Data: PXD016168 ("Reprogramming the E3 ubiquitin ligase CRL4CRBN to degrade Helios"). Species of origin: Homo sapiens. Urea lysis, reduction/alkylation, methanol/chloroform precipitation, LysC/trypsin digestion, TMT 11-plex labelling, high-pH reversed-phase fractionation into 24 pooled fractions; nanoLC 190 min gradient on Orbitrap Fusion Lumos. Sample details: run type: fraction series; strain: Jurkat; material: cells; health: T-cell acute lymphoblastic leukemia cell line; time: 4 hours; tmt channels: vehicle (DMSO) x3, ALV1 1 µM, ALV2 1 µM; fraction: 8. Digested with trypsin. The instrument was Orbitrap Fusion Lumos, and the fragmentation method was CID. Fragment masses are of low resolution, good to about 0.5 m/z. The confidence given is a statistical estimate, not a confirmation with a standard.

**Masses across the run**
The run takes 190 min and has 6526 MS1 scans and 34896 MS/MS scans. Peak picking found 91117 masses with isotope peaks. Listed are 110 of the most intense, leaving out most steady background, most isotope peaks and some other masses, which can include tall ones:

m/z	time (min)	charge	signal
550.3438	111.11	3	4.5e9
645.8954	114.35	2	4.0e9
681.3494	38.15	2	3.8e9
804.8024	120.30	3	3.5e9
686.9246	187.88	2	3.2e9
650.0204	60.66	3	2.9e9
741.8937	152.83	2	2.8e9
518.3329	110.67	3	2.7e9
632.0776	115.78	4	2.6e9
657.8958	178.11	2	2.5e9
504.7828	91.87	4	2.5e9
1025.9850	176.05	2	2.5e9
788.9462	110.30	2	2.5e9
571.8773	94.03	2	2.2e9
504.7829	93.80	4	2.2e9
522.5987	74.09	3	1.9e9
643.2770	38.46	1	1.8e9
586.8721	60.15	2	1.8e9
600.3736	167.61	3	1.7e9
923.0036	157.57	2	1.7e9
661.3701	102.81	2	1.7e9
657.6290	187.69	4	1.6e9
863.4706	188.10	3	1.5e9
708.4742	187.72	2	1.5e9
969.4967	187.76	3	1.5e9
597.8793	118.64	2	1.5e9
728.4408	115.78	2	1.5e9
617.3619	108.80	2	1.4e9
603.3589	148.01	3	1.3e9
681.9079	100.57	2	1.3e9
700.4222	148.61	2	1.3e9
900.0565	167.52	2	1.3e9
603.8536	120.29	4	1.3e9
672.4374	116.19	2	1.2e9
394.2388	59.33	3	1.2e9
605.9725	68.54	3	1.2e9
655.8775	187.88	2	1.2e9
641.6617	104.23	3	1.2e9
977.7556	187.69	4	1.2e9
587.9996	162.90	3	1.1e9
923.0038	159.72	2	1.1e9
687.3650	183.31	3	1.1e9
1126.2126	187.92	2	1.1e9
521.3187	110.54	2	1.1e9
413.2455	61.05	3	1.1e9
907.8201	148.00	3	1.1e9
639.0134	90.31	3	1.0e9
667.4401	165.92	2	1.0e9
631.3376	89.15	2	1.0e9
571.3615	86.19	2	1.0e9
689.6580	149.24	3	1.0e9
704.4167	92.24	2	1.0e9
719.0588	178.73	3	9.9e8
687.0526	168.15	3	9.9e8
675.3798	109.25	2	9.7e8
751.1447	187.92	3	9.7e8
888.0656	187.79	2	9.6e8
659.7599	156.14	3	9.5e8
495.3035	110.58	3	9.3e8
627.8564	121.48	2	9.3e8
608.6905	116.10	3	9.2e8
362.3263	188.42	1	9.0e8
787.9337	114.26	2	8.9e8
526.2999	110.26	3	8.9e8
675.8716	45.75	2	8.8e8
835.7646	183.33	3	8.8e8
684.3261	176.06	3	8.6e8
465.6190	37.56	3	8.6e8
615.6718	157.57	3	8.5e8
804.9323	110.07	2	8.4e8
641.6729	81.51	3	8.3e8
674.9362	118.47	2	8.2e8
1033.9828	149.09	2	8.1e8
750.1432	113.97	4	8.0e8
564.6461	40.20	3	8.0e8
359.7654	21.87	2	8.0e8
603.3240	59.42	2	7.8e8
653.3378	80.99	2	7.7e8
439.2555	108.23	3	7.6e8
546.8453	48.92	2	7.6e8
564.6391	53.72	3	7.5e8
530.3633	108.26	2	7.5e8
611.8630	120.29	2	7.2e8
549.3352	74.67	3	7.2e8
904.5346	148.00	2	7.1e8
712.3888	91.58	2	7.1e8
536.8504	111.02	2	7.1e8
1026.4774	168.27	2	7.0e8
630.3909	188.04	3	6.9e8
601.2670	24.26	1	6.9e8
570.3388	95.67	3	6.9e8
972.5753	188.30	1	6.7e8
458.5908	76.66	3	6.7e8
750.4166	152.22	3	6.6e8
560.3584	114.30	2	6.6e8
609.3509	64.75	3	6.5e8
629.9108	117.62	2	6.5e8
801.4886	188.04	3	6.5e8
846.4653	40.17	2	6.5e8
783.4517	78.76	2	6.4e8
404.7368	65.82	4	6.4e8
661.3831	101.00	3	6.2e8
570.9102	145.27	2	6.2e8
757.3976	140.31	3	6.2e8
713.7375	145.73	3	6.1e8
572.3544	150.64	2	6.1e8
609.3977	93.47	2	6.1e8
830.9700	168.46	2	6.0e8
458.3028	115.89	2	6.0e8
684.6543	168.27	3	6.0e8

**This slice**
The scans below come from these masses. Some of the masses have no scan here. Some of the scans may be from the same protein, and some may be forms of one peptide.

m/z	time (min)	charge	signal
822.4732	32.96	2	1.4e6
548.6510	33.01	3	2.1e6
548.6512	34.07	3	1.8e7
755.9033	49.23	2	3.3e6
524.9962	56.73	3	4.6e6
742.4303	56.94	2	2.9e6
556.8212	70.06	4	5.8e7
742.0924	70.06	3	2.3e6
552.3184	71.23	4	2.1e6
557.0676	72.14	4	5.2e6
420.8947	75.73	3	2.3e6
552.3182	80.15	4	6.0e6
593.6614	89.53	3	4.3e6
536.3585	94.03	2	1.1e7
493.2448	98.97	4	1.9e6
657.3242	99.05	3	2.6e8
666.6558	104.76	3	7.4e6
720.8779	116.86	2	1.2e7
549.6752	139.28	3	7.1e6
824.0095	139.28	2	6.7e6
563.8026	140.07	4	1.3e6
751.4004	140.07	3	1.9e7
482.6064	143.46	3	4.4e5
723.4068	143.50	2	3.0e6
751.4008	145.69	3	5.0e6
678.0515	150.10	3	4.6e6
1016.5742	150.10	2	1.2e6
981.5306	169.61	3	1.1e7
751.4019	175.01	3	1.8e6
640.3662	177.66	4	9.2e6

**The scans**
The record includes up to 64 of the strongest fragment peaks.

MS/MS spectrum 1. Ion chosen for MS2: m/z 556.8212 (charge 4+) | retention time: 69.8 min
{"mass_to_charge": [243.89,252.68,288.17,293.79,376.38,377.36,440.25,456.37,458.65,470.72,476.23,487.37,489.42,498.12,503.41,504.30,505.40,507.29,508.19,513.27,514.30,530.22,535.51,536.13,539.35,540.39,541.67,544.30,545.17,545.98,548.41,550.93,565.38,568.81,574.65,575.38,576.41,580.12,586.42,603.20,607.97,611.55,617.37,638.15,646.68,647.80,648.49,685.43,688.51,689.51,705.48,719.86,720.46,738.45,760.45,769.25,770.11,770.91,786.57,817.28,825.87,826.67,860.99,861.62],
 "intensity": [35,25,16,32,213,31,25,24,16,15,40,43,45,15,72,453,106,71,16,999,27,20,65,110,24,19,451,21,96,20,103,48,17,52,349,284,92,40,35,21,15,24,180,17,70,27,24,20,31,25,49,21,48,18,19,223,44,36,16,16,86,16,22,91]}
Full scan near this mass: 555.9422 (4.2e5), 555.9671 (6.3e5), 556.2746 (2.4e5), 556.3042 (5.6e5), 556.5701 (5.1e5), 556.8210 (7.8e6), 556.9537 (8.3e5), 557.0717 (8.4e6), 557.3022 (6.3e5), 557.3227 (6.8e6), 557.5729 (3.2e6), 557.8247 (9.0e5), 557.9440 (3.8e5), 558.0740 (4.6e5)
ID: (+229.16)-LITQTFSHHNQLAQK(+229.16) (confidence 99%)
Source protein: Nuclear migration protein nudC (NUDC, Q9Y266)
Interpreted peaks: {"y1": 376.38, "y1 M+1": 377.36, "b2": 456.37, "y2": 504.30, "y2 M+1": 505.40, "b11 3+": 513.27, "b3-H2O": 539.35, "b13 3+": 574.65, "y3": 575.38, "y3 M+1": 576.41, "b14 3+": 617.37, "b4": 685.43, "y4": 688.51, "y10 2+": 719.86, "b11 2+": 769.25, "b13 2+": 860.99}

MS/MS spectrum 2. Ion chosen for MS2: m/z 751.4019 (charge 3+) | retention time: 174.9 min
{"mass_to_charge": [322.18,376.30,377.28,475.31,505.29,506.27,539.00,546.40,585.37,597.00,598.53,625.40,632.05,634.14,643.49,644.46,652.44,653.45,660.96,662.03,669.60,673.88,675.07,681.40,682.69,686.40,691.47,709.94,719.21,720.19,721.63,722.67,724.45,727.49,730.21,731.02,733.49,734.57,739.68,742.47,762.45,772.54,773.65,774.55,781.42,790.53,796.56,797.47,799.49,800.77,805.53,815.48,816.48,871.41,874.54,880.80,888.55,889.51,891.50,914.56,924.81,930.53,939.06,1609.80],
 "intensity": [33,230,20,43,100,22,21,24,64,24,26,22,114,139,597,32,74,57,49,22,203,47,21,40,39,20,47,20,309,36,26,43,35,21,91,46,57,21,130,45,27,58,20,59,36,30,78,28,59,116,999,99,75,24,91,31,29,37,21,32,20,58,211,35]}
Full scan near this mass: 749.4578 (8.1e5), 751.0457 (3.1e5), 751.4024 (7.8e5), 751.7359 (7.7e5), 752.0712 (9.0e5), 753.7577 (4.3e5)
ID: (+229.16)-GQAVTLMM(+15.99)DATNMPAVK(+229.16) (confidence 95%)
Source protein: Squalene synthase (FDFT1, P37268)
Interpreted peaks: {"y1": 376.30, "y1 M+1": 377.28, "y2": 475.31, "y3": 546.40, "b4": 585.37, "b9 2+": 597.00, "y4-H2O": 625.40, "b10 2+": 632.05, "y4": 643.49, "y4 M+1": 644.46, "b11-H2O 2+": 673.88, "b5": 686.40, "y11 2+": 727.49, "b12 2+": 739.68, "y5": 774.55, "b6-H2O": 781.42, "b6": 799.49, "b13 2+": 805.53, "y6": 888.55, "b15 2+": 889.51, "b7": 930.53, "b16 2+": 939.06, "b13": 1609.80}

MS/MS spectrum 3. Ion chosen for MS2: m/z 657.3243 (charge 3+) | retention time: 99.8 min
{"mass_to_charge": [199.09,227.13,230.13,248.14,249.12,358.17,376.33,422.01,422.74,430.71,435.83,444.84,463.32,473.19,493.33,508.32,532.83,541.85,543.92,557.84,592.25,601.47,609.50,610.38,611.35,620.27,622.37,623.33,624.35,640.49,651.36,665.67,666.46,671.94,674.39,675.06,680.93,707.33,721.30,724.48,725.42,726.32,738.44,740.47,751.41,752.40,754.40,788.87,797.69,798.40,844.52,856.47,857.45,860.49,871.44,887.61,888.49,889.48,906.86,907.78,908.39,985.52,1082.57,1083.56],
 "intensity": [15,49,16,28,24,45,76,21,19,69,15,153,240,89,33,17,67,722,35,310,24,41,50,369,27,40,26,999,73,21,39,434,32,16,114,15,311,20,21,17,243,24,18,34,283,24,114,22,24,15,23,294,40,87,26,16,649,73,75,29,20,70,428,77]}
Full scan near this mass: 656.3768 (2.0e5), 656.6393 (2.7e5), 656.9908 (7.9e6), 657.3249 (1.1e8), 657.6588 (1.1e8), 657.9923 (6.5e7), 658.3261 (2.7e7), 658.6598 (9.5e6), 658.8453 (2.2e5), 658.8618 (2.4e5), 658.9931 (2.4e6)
ID: (+229.16)-FMDQHPEMDFSK(+229.16) (confidence 99%)
Source protein: Nuclear migration protein nudC (NUDC, Q9Y266)
Interpreted peaks: {"y1": 376.33, "b5 2+": 444.84, "y2": 463.32, "b2": 508.32, "y7-H2O 2+": 532.83, "y7 2+": 541.85, "b7 2+": 557.84, "y3": 610.38, "y3 M+1": 611.35, "b3 or b8 2+": 623.33, "y9 2+": 674.39, "b9 2+": 680.93, "y4-H2O": 707.33, "y4": 725.42, "y4 M+1": 726.32, "b4": 751.41, "b4 M+1": 752.40, "b10 2+": 754.40, "y5": 856.47, "y5 M+1": 857.45, "a5": 860.49, "b5-NH3": 871.44, "b5": 888.49, "b5 M+1": 889.48, "y7": 1082.57, "y7 M+1": 1083.56}

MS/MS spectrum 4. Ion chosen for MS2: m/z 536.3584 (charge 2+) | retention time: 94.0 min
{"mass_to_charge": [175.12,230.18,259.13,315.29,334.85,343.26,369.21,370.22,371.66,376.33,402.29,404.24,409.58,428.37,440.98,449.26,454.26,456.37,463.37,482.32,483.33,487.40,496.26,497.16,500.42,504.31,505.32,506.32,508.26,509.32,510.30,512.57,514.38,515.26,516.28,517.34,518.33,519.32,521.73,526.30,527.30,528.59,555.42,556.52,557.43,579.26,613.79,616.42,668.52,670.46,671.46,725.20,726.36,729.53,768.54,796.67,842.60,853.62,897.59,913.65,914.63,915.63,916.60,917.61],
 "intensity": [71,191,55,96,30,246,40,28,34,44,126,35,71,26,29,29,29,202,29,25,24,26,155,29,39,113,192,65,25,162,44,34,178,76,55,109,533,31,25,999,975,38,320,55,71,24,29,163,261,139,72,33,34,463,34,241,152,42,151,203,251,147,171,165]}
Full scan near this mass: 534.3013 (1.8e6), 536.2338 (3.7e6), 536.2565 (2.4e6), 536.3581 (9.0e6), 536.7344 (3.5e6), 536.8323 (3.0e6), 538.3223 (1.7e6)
ID: (+229.16)-LLVLQTR (confidence 99%)
Source protein: A-kinase anchor protein 9 (AKAP9, Q99996)
Interpreted peaks: {"y1": 175.12, "a1": 315.29, "b1": 343.26, "y3": 404.24, "a2": 428.37, "b2": 456.37, "y4": 517.34, "b3": 555.42, "b3 M+1": 556.52, "y5": 616.42, "b4": 668.52, "y6": 729.53, "a5": 768.54, "b5": 796.67, "b6": 897.59}

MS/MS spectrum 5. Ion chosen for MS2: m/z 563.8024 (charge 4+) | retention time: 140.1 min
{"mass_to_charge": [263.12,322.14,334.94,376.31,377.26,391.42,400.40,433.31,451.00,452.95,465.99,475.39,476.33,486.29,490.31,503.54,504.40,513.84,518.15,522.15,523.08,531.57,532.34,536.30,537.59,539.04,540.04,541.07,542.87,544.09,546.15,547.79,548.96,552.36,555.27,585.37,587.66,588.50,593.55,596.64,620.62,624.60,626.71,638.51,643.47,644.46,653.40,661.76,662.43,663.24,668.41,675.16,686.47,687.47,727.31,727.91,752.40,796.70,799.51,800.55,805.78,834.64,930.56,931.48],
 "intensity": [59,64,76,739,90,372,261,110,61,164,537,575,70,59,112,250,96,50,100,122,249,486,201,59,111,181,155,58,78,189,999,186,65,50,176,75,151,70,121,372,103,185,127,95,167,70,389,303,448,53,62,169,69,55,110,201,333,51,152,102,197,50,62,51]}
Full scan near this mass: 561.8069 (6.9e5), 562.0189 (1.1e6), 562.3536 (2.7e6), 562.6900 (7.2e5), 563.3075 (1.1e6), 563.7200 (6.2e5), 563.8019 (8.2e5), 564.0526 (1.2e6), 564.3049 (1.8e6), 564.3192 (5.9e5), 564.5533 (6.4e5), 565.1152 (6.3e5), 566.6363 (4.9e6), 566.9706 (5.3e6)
Same neutral mass as scan 2, in a different charge state, but 35 min earlier. A modification may sit on another residue here, which would move the fragments between the two sites. Shared peaks include that scan's b6, b7, b13 2+, y1, y2, y3, y4 and y11 2+.
ID: (+229.16)-GQAVTLMMDATNM(+15.99)PAVK(+229.16) (confidence 90%); or (+229.16)-GQAVTLMM(+15.99)DATNMPAVK(+229.16) (confidence 10%)
Source protein: Squalene synthase (FDFT1, P37268)
Interpreted peaks (top candidate): {"y1": 376.31, "y1 M+1": 377.26, "y6 2+": 452.95, "b7 2+": 465.99, "y2": 475.39, "y2 M+1": 476.33, "b3": 486.29, "y7 2+": 503.54, "b8 2+": 531.57, "y8 2+": 539.04, "y3": 546.15, "b4": 585.37, "y9 2+": 596.64, "b10 2+": 624.60, "y4": 643.47, "y4 M+1": 644.46, "y10 2+": 661.76, "b5-H2O": 668.41, "b11 2+": 675.16, "b5": 686.47, "y11 2+": 727.31, "b6": 799.51, "b13 2+": 805.78, "y13 2+": 834.64, "b7": 930.56}

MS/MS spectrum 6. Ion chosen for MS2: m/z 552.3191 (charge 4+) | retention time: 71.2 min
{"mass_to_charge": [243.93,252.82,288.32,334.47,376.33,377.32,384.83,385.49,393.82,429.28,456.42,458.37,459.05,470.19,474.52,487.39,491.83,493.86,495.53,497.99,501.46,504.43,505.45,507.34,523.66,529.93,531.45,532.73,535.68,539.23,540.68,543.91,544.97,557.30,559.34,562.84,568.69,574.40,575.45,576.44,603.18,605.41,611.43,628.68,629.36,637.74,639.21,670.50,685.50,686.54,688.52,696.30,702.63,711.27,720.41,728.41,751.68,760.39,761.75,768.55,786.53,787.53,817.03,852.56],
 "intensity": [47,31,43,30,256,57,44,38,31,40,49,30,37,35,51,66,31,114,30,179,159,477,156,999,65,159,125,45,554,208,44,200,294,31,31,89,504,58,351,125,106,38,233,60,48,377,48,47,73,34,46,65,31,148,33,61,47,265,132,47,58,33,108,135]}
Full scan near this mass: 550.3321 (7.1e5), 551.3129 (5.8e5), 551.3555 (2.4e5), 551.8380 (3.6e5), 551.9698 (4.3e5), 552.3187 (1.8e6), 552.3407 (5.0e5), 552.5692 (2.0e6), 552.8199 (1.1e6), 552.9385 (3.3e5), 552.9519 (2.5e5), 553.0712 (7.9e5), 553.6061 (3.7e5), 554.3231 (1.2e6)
ID: (+229.16)-LITQTFS(-18.01)HHNQLAQK(+229.16) (confidence 45%); or (+229.16)-LITQT(-18.01)FSHHNQLAQK(+229.16) (confidence 25%); or (+229.16)-LIT(-18.01)QTFSHHNQLAQK(+229.16) (confidence 15%)
Source protein: Nuclear migration protein nudC (NUDC, Q9Y266)
Interpreted peaks (top candidate): {"y1": 376.33, "y1 M+1": 377.32, "b2": 456.42, "y2": 504.43, "y2 M+1": 505.45, "b11 3+": 507.34, "b12 3+ or y12-H2O 3+": 544.97, "b13 3+": 568.69, "y3": 575.45, "y3 M+1": 576.44, "y8 2+": 603.18, "b14 3+": 611.43, "y9 2+": 637.74, "b4": 685.50, "b4 M+1": 686.54, "y4": 688.52, "y10 2+": 711.27, "b11 2+": 760.39, "y11 2+": 761.75, "b5-H2O": 768.55, "b5": 786.53, "b5 M+1": 787.53}

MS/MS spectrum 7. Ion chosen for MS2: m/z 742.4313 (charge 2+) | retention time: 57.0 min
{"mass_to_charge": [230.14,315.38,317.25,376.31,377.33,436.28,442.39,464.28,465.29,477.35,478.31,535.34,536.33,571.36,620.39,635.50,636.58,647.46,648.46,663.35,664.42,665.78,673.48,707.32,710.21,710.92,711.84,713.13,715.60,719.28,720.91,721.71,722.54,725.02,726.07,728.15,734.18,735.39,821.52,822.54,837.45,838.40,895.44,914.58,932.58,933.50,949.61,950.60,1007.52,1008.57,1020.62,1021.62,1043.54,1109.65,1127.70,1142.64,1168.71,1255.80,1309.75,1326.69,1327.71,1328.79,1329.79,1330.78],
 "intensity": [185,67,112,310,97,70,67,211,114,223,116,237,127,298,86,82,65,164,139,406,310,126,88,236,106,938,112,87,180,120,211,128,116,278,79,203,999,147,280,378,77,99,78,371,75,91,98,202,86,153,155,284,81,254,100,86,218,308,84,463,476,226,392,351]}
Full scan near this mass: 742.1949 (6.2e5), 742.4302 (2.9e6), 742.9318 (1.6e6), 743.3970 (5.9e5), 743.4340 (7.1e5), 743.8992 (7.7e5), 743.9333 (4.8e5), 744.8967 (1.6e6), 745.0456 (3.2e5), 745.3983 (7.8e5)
ID: (+229.16)-SFAQSSGLTK(+229.16) (confidence 98%)
Source protein: Zinc finger protein with KRAB and SCAN domains 4 (ZKSCAN4, Q969J2)
Interpreted peaks: {"b1": 317.25, "y1": 376.31, "y1 M+1": 377.33, "a2": 436.28, "b2": 464.28, "y2": 477.35, "b3": 535.34, "y4": 647.46, "b4": 663.35, "y6": 821.52, "b6": 837.45, "y7-NH3": 932.58, "y7": 949.61, "b8": 1007.52, "y8": 1020.62}

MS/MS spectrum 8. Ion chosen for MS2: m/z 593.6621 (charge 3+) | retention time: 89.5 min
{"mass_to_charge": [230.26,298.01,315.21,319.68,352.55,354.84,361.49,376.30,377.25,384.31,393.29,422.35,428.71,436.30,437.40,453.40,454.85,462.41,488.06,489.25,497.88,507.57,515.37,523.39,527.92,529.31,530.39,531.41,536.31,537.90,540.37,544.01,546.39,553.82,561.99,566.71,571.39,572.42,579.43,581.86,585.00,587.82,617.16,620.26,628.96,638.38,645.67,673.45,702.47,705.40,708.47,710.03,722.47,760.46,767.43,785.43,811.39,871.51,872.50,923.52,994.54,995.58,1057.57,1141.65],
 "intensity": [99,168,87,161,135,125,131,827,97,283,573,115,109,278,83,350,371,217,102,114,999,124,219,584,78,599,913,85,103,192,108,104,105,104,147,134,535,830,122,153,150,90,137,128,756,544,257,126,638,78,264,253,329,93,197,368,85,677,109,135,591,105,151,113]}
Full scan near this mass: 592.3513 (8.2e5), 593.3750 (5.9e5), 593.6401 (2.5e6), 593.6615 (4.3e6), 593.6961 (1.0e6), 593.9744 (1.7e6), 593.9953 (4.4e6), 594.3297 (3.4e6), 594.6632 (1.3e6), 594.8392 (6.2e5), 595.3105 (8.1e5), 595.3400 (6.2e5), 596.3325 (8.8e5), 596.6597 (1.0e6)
ID: (+229.16)-LHDLYWQAM(+15.99)K(+229.16) (confidence 99%)
Source protein: Myb-binding protein 1A (MYBBP1A, Q9BQG0)
Interpreted peaks: {"a1": 315.21, "b4 2+": 354.84, "y1": 376.30, "y1 M+1": 377.25, "b5 2+": 436.30, "y5 2+": 454.85, "b2-H2O": 462.41, "y2": 523.39, "b6 2+": 529.31, "y6 2+": 536.31, "precursor-H2O 3+": 587.82, "b8 2+": 628.96, "b9 2+": 702.47, "y4-NH3": 705.40, "b4": 708.47, "y9-H2O 2+": 710.03, "y4": 722.47, "b5": 871.51, "b5 M+1": 872.50, "b6": 1057.57}

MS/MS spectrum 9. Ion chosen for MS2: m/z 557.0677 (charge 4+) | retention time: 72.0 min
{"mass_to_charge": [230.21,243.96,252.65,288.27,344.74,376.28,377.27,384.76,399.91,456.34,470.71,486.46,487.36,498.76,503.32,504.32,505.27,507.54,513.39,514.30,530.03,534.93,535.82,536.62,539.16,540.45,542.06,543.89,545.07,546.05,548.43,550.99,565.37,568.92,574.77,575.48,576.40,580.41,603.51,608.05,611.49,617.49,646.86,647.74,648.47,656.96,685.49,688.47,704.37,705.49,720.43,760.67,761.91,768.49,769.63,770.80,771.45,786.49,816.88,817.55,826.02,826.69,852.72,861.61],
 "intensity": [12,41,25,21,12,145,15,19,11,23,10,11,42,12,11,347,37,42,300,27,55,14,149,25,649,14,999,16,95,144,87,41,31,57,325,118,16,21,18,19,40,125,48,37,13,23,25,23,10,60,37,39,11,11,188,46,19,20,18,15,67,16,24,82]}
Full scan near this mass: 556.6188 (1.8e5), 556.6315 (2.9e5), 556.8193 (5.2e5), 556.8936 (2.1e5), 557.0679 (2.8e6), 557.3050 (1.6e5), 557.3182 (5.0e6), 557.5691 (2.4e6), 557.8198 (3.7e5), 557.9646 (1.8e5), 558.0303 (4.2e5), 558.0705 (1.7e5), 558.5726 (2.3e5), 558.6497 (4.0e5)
Compared with scan 1, the neutral mass is about 0.99 Da heavier. Recurring here: scan 1's b11 2+, b11 3+, b13 3+, b14 3+, y1, y2, y3 and y4.
ID: (+229.16)-LITQTFSHHN(+0.98)QLAQK(+229.16) (confidence 80%); or (+229.16)-LITQTFSHHNQ(+0.98)LAQK(+229.16) (confidence 15%)
Source protein: Nuclear migration protein nudC (NUDC, Q9Y266)
Interpreted peaks (top candidate): {"y3 2+": 288.27, "y1": 376.28, "y1 M+1": 377.27, "b2": 456.34, "y2-NH3": 487.36, "y2": 504.32, "y2 M+1": 505.27, "b11 3+": 513.39, "b12-H2O 3+": 545.07, "b13 3+": 574.77, "y3": 575.48, "y3 M+1": 576.40, "b14 3+": 617.49, "y9 2+": 646.86, "b4": 685.49, "y4": 688.47, "b10 2+": 705.49, "y10 2+": 720.43, "b11 2+": 769.63, "b13 2+": 861.61}

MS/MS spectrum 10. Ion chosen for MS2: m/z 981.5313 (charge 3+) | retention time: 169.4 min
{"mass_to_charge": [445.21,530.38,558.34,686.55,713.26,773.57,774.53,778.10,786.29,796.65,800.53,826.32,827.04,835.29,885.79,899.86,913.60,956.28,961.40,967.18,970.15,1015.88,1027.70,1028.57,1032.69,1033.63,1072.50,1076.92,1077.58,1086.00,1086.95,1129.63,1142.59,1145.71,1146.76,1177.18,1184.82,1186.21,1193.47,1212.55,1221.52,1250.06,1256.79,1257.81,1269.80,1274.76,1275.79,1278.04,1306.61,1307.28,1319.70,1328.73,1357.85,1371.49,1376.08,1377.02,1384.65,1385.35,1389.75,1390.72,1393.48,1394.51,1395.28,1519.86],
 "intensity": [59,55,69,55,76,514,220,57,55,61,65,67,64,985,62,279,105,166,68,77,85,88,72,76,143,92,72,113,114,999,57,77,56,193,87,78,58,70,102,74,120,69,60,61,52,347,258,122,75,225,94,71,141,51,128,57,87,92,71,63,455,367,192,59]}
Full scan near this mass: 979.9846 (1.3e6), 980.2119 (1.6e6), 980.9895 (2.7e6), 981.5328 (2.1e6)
ID: (+229.16)-TNIQNLNQLREDELGSDISALTLR (confidence 99%)
Source protein: A-kinase anchor protein 9 (AKAP9, Q99996)
Interpreted peaks: {"a3": 530.38, "b3": 558.34, "y7": 773.57, "y7 M+1": 774.53, "b5": 800.53, "b12 2+": 835.29, "b13 2+": 899.86, "b6": 913.60, "b14 2+": 956.28, "y18 2+": 1015.88, "b7": 1027.70, "y10": 1032.69, "y10 M+1": 1033.63, "b17 2+": 1086.00, "y11": 1145.71, "y11 M+1": 1146.76, "y21 2+": 1193.47, "b20 2+": 1221.52, "y12-H2O": 1256.79, "y12": 1274.76, "y12 M+1": 1275.79, "b21 2+": 1278.04, "b23-H2O 2+": 1376.08, "b23 2+": 1384.65, "y13": 1389.75, "y13 M+1": 1390.72}

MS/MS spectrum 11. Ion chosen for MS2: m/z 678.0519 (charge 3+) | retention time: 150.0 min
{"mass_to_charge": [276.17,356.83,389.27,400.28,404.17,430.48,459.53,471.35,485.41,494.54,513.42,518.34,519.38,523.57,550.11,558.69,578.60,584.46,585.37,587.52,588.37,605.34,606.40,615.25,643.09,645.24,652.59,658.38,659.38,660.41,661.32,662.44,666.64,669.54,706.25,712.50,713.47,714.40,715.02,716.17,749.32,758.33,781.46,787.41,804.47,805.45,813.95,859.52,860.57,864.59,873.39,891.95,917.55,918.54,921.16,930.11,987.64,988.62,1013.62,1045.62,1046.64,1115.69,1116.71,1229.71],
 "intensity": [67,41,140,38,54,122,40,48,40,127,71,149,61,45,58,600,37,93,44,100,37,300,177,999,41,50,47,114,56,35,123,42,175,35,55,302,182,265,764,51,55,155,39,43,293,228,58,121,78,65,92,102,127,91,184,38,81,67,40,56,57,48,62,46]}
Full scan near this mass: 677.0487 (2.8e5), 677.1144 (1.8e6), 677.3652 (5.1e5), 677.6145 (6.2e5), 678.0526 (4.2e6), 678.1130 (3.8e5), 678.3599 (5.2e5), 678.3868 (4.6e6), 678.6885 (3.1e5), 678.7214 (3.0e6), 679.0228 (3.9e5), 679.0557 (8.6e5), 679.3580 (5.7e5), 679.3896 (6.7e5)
ID: (+229.16)-LQIQFQQLQASETLR (confidence 99%)
Source protein: A-kinase anchor protein 9 (AKAP9, Q99996)
Interpreted peaks: {"y3": 389.27, "b5 2+": 430.48, "y8 2+": 459.53, "b2": 471.35, "b6 2+": 494.54, "y4": 518.34, "y4 M+1": 519.38, "y9 2+": 523.57, "b7 2+": 558.69, "b3": 584.46, "b3 M+1": 585.37, "y10 2+": 587.52, "y5": 605.34, "b8 2+": 615.25, "y6-H2O": 658.38, "y11 2+": 661.32, "b4": 712.50, "b4 M+1": 713.47, "b10 2+": 714.40, "b11 2+": 758.33, "y13 2+": 781.46, "y7-NH3": 787.41, "y7": 804.47, "b5": 859.52, "b5 M+1": 860.57, "b13 2+": 873.39, "y8": 917.55, "y8 M+1": 918.54, "b6": 987.64, "y9": 1045.62, "b7": 1115.69}

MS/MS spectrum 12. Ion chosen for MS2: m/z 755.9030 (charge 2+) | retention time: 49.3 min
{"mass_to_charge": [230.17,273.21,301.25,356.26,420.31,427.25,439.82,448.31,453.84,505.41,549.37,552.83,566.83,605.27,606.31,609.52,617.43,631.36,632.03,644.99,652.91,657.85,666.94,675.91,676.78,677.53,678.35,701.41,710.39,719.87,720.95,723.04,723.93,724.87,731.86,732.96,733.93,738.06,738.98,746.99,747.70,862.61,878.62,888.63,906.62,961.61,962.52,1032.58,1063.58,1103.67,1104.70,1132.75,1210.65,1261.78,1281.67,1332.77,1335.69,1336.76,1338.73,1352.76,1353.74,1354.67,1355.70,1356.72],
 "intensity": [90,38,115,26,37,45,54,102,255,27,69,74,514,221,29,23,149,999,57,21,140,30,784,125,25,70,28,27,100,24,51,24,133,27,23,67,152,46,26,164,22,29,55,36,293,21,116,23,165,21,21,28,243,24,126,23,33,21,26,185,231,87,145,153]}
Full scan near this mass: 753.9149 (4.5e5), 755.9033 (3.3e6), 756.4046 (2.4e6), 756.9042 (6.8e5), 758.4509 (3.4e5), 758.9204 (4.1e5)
ID: (+229.16)-AFTK(+229.16)PEEAC(+57.02) (confidence 99%)
Source protein: Trifunctional purine biosynthetic protein adenosine-3 (GART, P22102)
Interpreted peaks: {"a1": 273.21, "b1": 301.25, "a2": 420.31, "b2": 448.31, "b4 2+": 453.84, "b3": 549.37, "b6 2+": 566.83, "y5": 605.27, "y5 M+1": 606.31, "b7 2+": 631.36, "b8 2+": 666.94, "precursor-H2O 2+": 746.99, "a4": 878.62, "b4-H2O": 888.63, "b4": 906.62, "y6": 962.52, "y7": 1063.58, "b6": 1132.75, "y8": 1210.65, "b7": 1261.78, "b8": 1332.77}

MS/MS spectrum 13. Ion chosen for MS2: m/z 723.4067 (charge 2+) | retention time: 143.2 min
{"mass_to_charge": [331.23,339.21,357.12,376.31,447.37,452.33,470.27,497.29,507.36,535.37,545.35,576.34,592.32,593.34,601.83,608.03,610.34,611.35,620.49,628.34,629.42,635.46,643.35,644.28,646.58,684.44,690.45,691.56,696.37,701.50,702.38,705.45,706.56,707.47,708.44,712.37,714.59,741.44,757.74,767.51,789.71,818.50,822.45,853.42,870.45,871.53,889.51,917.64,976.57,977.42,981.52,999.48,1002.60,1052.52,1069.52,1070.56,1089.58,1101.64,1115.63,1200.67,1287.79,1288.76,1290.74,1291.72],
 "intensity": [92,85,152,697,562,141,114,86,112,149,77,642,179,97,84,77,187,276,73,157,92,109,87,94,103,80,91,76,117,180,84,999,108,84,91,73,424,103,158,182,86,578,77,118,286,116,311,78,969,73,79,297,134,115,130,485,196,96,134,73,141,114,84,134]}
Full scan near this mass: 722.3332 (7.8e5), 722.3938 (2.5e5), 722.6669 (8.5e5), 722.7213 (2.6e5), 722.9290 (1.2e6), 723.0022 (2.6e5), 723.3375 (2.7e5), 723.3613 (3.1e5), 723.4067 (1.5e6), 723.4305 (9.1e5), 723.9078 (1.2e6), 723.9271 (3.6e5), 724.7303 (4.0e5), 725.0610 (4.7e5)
ID: ENLISALEEAK(+229.16) (confidence 99%)
Source protein: Trifunctional purine biosynthetic protein adenosine-3 (GART, P22102)
Interpreted peaks: {"b3-H2O": 339.21, "b3": 357.12, "y1": 376.31, "y2": 447.37, "b4-H2O": 452.33, "b4": 470.27, "y8 2+": 545.35, "y3": 576.34, "y9 2+": 601.83, "b6-H2O": 610.34, "b6-NH3": 611.35, "b6": 628.34, "y4": 705.45, "y4 M+1": 706.56, "precursor-H2O 2+": 714.59, "b7": 741.44, "y5": 818.50, "b8-NH3": 853.42, "b8": 870.45, "y6": 889.51, "y7": 976.57, "y7 M+1": 977.42, "b9-H2O": 981.52, "b9": 999.48, "b10-H2O": 1052.52, "b10": 1070.56, "y8": 1089.58}

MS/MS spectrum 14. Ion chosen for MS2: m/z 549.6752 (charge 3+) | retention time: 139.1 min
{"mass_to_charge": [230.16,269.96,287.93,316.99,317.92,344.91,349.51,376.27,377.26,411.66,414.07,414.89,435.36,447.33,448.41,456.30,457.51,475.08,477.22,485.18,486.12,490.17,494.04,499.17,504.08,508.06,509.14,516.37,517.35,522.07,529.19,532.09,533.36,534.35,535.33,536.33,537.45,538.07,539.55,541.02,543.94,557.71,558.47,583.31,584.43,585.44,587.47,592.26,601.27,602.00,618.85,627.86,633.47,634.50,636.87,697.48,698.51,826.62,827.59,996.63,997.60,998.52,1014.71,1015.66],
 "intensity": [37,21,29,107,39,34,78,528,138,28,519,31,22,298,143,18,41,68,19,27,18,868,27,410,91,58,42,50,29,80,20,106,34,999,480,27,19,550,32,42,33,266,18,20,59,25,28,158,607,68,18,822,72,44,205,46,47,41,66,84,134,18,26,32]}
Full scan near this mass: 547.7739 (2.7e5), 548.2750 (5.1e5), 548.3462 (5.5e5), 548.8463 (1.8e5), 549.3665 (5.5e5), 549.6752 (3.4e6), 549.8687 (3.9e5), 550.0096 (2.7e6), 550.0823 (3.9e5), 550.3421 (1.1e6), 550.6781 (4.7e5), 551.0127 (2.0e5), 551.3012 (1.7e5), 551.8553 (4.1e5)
ID: (+229.16)-LLQLESTVSAK(+229.16) (confidence 99%)
Source protein: A-kinase anchor protein 9 (AKAP9, Q99996)
Interpreted peaks: {"y1": 376.27, "y1 M+1": 377.26, "b5 2+": 414.07, "y2": 447.33, "b2": 456.30, "b6 2+": 457.51, "b7-H2O 2+": 499.17, "b7 2+": 508.06, "y3-H2O": 516.37, "y8 2+": 532.09, "y3": 534.35, "y3 M+1": 535.33, "b8 2+": 557.71, "b3": 584.43, "b3 M+1": 585.44, "b9-H2O 2+ or b9-NH3 2+": 592.26, "b9 2+": 601.27, "y4": 633.47, "b10 2+": 636.87, "b4": 697.48, "b5": 826.62, "b7-H2O": 996.63, "b7-NH3": 997.60, "b7-NH3 M+1": 998.52, "b7": 1014.71}

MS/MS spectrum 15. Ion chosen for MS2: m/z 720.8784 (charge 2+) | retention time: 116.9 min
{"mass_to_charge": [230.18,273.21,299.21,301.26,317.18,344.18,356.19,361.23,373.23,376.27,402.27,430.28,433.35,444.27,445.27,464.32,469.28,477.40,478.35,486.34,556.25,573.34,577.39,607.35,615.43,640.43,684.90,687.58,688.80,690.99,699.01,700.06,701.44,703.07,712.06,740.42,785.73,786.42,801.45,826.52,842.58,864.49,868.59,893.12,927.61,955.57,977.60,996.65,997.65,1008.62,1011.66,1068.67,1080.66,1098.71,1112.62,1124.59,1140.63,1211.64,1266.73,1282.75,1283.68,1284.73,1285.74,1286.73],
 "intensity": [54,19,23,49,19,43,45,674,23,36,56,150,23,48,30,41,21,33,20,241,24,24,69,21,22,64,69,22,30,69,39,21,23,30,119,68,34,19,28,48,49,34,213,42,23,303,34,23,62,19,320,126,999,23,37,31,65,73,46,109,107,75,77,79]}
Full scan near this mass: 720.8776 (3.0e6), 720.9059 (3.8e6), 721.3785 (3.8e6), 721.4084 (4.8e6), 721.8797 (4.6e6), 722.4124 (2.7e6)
ID: (+229.16)-SFLYQPDWR (confidence 99%)
Source protein: Squalene synthase (FDFT1, P37268)
Interpreted peaks: {"b1": 317.18, "y2-NH3": 344.18, "y2": 361.23, "b2": 464.32, "y4-NH3": 556.25, "y4": 573.34, "b3": 577.39, "y5": 701.44, "precursor-H2O 2+": 712.06, "b4": 740.42, "y6": 864.49, "b5": 868.59, "y7": 977.60, "b7": 1080.66, "y8": 1124.59, "b8": 1266.73}

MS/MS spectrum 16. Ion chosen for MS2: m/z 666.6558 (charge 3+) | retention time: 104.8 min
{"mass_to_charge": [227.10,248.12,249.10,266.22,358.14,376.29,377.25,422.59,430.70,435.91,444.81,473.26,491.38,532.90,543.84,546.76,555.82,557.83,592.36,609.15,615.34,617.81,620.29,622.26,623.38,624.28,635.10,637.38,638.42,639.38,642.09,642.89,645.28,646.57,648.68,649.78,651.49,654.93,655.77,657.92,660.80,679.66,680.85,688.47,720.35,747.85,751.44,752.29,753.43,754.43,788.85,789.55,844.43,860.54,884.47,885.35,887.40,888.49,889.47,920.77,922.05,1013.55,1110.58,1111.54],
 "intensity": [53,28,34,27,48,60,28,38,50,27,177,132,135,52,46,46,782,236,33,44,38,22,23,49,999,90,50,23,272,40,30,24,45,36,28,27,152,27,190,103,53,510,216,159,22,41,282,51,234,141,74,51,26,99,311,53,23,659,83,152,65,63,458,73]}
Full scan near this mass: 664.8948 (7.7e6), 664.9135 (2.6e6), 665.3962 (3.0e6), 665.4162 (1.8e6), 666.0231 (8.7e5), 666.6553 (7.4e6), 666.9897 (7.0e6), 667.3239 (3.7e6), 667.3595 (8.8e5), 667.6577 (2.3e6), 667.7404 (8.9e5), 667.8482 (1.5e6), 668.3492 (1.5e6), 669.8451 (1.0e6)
Against scan 3, the neutral mass is about 27.99 Da heavier. The peaks in common include that scan's b4, b5, b5 2+, b7 2+ and y1. Shifted by that mass: scan 3's y2 to 491.38, y3 to 638.42, y4 to 753.43, y5 to 884.47, y7 to 1110.58.
ID: (+229.16)-FMDQHPEMDFS(+27.99)K(+229.16) (confidence 90%)
Source protein: Nuclear migration protein nudC (NUDC, Q9Y266)
Interpreted peaks: {"y1": 376.29, "b5 2+": 444.81, "y2-H2O": 473.26, "y2": 491.38, "y7 2+": 555.82, "b7 2+": 557.83, "b3 or b8 2+": 623.38, "y3": 638.42, "y3 M+1": 639.38, "y9 2+": 688.47, "b4": 751.44, "b4 M+1": 752.29, "y4": 753.43, "a5": 860.54, "y5": 884.47, "y5 M+1": 885.35, "b5": 888.49, "b5 M+1": 889.47, "y6": 1013.55, "y7": 1110.58, "y7 M+1": 1111.54}

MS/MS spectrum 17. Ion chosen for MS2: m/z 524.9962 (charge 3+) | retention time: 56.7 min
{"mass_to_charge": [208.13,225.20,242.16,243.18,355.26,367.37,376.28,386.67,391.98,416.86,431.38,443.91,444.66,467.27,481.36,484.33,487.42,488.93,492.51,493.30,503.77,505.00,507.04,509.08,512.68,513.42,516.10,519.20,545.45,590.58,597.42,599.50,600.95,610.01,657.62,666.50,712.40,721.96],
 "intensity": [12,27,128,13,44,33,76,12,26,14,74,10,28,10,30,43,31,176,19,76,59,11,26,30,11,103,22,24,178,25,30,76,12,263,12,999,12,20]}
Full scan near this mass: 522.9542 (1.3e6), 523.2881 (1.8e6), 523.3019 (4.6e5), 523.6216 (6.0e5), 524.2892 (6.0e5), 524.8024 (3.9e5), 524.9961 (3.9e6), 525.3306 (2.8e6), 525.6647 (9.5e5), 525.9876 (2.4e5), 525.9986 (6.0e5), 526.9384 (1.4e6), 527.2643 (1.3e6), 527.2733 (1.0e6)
ID: LQLEIDQK(+229.16)K(+229.16) (confidence 99%)
Source protein: Nuclear migration protein nudC (NUDC, Q9Y266)
Interpreted peaks: {"b2-NH3": 225.20, "b2": 242.16, "b3": 355.26, "y2 2+": 367.37, "y1": 376.28, "y3 2+": 431.38, "b4": 484.33, "y4 2+": 488.93, "y5 2+": 545.45, "b5": 597.42, "b8 2+": 599.50, "y6 2+": 610.01, "y7 2+": 666.50, "b6": 712.40}

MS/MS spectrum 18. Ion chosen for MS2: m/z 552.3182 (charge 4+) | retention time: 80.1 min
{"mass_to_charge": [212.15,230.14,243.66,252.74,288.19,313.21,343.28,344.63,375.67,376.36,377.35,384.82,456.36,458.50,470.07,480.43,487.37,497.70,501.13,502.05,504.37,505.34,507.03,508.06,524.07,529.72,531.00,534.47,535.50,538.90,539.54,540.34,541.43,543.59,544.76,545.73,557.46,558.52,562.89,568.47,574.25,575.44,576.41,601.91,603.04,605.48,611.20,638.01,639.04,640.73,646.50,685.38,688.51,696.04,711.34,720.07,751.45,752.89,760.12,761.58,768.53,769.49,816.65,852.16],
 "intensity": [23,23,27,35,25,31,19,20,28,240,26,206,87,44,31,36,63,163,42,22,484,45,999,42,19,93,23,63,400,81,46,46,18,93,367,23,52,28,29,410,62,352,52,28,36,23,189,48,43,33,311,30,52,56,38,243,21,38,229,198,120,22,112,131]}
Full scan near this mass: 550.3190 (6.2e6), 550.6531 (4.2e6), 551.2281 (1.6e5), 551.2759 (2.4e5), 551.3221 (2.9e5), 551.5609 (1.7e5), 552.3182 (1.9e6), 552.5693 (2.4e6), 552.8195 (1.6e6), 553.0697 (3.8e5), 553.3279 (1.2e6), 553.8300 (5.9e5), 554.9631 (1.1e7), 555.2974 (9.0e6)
Against scan 1, this peptide measures about 18.01 Da lighter. Shared peaks include that scan's b2, y1, y2, y3, y4 and y10 2+. Shifted by that mass, divided by the ion's charge: scan 1's b11 2+ to 760.12, b11 3+ to 507.03, b13 2+ to 852.16, b13 3+ to 568.47, b14 3+ to 611.20.
ID: (+229.16)-LITQT(-18.01)FSHHNQLAQK(+229.16) (confidence 85%)
Source protein: Nuclear migration protein nudC (NUDC, Q9Y266)
Interpreted peaks: {"b1": 343.28, "y1": 376.36, "y1 M+1": 377.35, "b5 2+": 384.82, "b2": 456.36, "y2-NH3": 487.37, "y2": 504.37, "y2 M+1": 505.34, "b11 3+": 507.03, "y7 2+": 534.47, "b12 3+": 544.76, "b13 3+": 568.47, "y3": 575.44, "y3 M+1": 576.41, "y8 2+": 603.04, "b14 3+": 611.20, "y9 2+": 646.50, "y4": 688.51, "b10 2+": 696.04, "y10 2+": 720.07, "b11 2+": 760.12, "y11 2+": 761.58, "b5": 768.53, "b5 M+1": 769.49, "y5 or b12 2+": 816.65, "b13 2+": 852.16}

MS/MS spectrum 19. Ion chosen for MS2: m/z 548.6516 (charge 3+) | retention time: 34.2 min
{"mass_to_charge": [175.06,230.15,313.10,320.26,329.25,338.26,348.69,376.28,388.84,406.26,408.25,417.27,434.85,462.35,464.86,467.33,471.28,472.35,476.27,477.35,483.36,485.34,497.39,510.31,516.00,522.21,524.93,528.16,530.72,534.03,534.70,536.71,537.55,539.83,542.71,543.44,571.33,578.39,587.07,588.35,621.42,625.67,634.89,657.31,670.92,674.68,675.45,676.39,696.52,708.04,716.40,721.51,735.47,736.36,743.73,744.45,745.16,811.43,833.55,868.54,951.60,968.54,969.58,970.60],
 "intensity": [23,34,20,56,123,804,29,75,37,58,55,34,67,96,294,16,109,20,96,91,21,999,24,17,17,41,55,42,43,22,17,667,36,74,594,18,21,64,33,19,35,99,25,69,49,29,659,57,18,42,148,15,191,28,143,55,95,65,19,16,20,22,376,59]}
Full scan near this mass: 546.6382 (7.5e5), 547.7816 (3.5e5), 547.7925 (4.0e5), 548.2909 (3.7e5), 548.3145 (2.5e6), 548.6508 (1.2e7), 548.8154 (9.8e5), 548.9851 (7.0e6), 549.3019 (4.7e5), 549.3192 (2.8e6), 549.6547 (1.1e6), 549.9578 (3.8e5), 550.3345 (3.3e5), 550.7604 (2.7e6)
ID: (+229.16)-VPAQAN(+0.98)GTPTTK(+229.16) (confidence 99%)
Source protein: Myb-binding protein 1A (MYBBP1A, Q9BQG0)
Interpreted peaks: {"b1": 329.25, "y4 2+": 338.26, "y1": 376.28, "y5 2+": 388.84, "b6 2+": 406.26, "y6 2+": 417.27, "b7 2+": 434.85, "b8-H2O 2+": 476.27, "y2": 477.35, "b8 2+": 485.34, "b3": 497.39, "precursor-H2O 3+": 542.71, "y3": 578.39, "b11 2+": 634.89, "y4": 675.45, "y4 M+1": 676.39, "b6": 811.43, "y6": 833.55, "b7": 868.54, "b8": 969.58, "b8 M+1": 970.60}

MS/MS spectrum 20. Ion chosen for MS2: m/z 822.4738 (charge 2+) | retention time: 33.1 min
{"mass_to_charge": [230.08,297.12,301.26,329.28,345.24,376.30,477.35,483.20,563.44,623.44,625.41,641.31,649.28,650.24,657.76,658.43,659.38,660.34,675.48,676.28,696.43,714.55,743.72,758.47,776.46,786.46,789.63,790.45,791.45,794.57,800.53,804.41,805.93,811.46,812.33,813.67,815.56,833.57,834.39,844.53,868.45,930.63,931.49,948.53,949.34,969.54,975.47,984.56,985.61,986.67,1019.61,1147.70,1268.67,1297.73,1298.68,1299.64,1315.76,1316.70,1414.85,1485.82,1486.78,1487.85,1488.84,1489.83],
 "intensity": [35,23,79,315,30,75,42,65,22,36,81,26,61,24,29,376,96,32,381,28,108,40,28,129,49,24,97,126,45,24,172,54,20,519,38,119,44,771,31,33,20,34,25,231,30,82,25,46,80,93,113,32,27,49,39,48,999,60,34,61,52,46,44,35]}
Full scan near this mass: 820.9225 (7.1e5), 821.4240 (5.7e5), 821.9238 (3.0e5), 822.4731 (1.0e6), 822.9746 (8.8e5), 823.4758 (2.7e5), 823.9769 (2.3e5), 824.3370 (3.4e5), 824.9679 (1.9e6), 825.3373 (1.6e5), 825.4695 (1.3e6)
Same neutral mass as scan 19, in a different charge state. The peaks in common include that scan's b1, b6, b7, b8, y1, y2, y4 and y6.
ID: (+229.16)-VPAQAN(+0.98)GTPTTK(+229.16) (confidence 99%)
Source protein: Myb-binding protein 1A (MYBBP1A, Q9BQG0)
Interpreted peaks: {"a1": 301.26, "b1": 329.28, "y1": 376.30, "y2": 477.35, "b4": 625.41, "y11 2+ or y4-NH3": 658.43, "y4": 675.48, "b5": 696.43, "y5-H2O": 758.47, "y5": 776.46, "b6-NH3": 794.57, "b6": 811.46, "b6 M+1": 812.33, "precursor-H2O 2+": 813.67, "y6-H2O": 815.56, "y6": 833.57, "y6 M+1": 834.39, "b7": 868.45, "y7-H2O": 930.63, "y7": 948.53, "y7 M+1": 949.34, "b8": 969.54, "y8": 1019.61, "y9": 1147.70, "b11": 1268.67, "y11-H2O": 1297.73, "y11": 1315.76, "y11 M+1": 1316.70}

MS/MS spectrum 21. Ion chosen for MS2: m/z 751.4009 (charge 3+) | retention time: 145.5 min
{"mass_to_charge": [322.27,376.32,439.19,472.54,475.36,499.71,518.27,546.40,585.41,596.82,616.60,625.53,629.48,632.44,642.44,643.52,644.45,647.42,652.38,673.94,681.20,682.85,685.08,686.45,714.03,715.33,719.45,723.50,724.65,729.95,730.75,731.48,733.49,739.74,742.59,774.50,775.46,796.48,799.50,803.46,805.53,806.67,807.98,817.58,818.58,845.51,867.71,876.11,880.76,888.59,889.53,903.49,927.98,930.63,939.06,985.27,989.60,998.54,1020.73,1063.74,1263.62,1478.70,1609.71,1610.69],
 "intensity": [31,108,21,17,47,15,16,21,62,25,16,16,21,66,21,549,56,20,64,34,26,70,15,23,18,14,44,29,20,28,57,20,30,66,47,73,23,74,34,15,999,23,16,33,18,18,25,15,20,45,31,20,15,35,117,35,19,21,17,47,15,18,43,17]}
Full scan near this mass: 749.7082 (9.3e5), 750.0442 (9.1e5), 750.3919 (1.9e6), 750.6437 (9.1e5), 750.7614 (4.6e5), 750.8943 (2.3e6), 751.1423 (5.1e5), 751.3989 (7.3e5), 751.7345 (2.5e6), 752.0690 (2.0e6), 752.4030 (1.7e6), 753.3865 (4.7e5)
Same neutral mass as scan 5, in a different charge state, but 5 min later. A modification may sit on another residue here, which would move the fragments between the two sites. The peaks in common include scan 5's b5, b6, b7, b13 2+, y1, y2, y3 and y4.
ID: (+229.16)-GQAVTLMM(+15.99)DATNMPAVK(+229.16) (confidence 80%); or (+229.16)-GQAVTLM(+15.99)MDATNMPAVK(+229.16) (confidence 15%)
Source protein: Squalene synthase (FDFT1, P37268)
Interpreted peaks (top candidate): {"y4 2+": 322.27, "y1": 376.32, "y2": 475.36, "y3": 546.40, "b4": 585.41, "b9 2+": 596.82, "b10 2+": 632.44, "y4": 643.52, "y4 M+1": 644.45, "b11-H2O 2+": 673.94, "b11 2+": 682.85, "b5": 686.45, "y5": 774.50, "y5 M+1": 775.46, "b13-H2O 2+": 796.48, "b6": 799.50, "b13 2+": 805.53, "y6": 888.59, "b7": 930.63, "b16 2+": 939.06, "y7": 989.60, "b10": 1263.62, "b13": 1609.71, "b13 M+1": 1610.69}

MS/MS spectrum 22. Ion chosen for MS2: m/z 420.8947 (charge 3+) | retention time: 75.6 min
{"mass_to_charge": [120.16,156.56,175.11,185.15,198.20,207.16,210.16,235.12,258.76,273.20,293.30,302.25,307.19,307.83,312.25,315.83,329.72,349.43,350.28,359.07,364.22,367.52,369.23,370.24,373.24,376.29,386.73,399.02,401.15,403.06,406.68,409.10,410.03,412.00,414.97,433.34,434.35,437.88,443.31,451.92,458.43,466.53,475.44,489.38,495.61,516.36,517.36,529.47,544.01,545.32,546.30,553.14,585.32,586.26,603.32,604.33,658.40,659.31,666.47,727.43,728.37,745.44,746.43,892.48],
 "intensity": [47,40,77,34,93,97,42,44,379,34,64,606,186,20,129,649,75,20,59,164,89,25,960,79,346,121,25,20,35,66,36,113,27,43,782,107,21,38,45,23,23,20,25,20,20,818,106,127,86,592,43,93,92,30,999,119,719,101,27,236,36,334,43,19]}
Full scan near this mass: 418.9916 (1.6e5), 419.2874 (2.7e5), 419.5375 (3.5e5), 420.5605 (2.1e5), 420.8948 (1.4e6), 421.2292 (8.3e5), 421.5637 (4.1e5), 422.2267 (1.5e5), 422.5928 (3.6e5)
ID: (+229.16)-EWLSFGHR (confidence 90%); or (+229.16)-EWISFGHR (confidence 5%)
Source protein: Myotubularin-related protein 5 (SBF1, O95248) (or a close relative)
Interpreted peaks (top candidate): {"Imm-F": 120.16, "y1": 175.11, "y3 2+": 185.15, "y4 2+": 258.76, "y5 2+": 302.25, "y2": 312.25, "y6 2+ or b1": 359.07, "b4-H2O 2+": 364.22, "y3": 369.23, "y3 M+1": 370.24, "b4 2+": 373.24, "precursor-H2O 3+": 414.97, "b5-H2O 2+": 437.88, "y7 2+": 451.92, "b6 2+": 475.44, "y4": 516.36, "b7 2+": 544.01, "b2": 545.32, "b2 M+1": 546.30, "y5-H2O": 585.32, "y5": 603.32, "y5 M+1": 604.33, "b3": 658.40, "b3 M+1": 659.31, "b4-H2O": 727.43, "b4-H2O M+1": 728.37, "b4": 745.44, "b4 M+1": 746.43, "b5": 892.48}

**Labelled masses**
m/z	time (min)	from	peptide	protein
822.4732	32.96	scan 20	(+229.16)-VPAQAN(+0.98)GTPTTK(+229.16)	MYBBP1A
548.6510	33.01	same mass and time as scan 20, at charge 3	(+229.16)-VPAQAN(+0.98)GTPTTK(+229.16)	MYBBP1A
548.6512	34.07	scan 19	(+229.16)-VPAQAN(+0.98)GTPTTK(+229.16)	MYBBP1A
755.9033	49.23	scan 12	(+229.16)-AFTK(+229.16)PEEAC(+57.02)	GART
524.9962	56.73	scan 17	LQLEIDQK(+229.16)K(+229.16)	NUDC
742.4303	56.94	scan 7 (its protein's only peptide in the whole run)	(+229.16)-SFAQSSGLTK(+229.16)	ZKSCAN4 (rests on one peptide)
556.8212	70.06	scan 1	(+229.16)-LITQTFSHHNQLAQK(+229.16)	NUDC
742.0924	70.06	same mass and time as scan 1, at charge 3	(+229.16)-LITQTFSHHNQLAQK(+229.16)	NUDC
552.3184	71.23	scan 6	(+229.16)-LITQTFS(-18.01)HHNQLAQK(+229.16) (site uncertain)	NUDC
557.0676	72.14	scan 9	(+229.16)-LITQTFSHHN(+0.98)QLAQK(+229.16) (site uncertain)	NUDC
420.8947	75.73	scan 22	(+229.16)-EWLSFGHR	SBF1 (or a close relative)
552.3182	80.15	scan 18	(+229.16)-LITQT(-18.01)FSHHNQLAQK(+229.16)	NUDC
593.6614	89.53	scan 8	(+229.16)-LHDLYWQAM(+15.99)K(+229.16)	MYBBP1A
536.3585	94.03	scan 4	(+229.16)-LLVLQTR	AKAP9
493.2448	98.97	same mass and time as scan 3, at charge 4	(+229.16)-FMDQHPEMDFSK(+229.16)	NUDC
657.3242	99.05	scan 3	(+229.16)-FMDQHPEMDFSK(+229.16)	NUDC
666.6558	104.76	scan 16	(+229.16)-FMDQHPEMDFS(+27.99)K(+229.16)	NUDC
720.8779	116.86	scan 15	(+229.16)-SFLYQPDWR	FDFT1
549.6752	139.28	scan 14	(+229.16)-LLQLESTVSAK(+229.16)	AKAP9
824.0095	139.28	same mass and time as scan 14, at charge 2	(+229.16)-LLQLESTVSAK(+229.16)	AKAP9
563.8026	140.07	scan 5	(+229.16)-GQAVTLMMDATNM(+15.99)PAVK(+229.16) (site uncertain)	FDFT1
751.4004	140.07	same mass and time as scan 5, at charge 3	(+229.16)-GQAVTLMMDATNM(+15.99)PAVK(+229.16) (site uncertain)	FDFT1
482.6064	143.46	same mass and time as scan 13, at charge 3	ENLISALEEAK(+229.16)	GART
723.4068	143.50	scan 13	ENLISALEEAK(+229.16)	GART
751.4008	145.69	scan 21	(+229.16)-GQAVTLMM(+15.99)DATNMPAVK(+229.16) (site uncertain)	FDFT1
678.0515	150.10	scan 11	(+229.16)-LQIQFQQLQASETLR	AKAP9
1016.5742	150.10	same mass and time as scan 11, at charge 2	(+229.16)-LQIQFQQLQASETLR	AKAP9
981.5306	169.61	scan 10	(+229.16)-TNIQNLNQLREDELGSDISALTLR	AKAP9
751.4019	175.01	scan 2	(+229.16)-GQAVTLMM(+15.99)DATNMPAVK(+229.16)	FDFT1
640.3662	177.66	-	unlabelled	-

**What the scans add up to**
- Scans 1, 3, 6, 9, 16, 17 and 18: 3 peptides of Nuclear migration protein nudC (NUDC, Q9Y266). These scans cover residues 54-68, 115-123 and 316-327 of its 331 residues.
- Scans 2, 5, 15 and 21: 2 peptides of Squalene synthase (FDFT1, P37268). These scans cover residues 102-110 and 319-335 of its 417 residues.
- Scans 4, 10, 11 and 14: 4 peptides of A-kinase anchor protein 9 (AKAP9, Q99996). These scans cover residues 238-252, 1270-1276, 2501-2511 and 2584-2607 of its 3907 residues.
- Scans 8, 19 and 20: 2 peptides of Myb-binding protein 1A (MYBBP1A, Q9BQG0). These scans cover residues 1131-1140 and 1220-1231 of its 1328 residues.
- Scans 12 and 13: 2 peptides of Trifunctional purine biosynthetic protein adenosine-3 (GART, P22102). These scans cover residues 126-134 and 394-404 of its 1010 residues.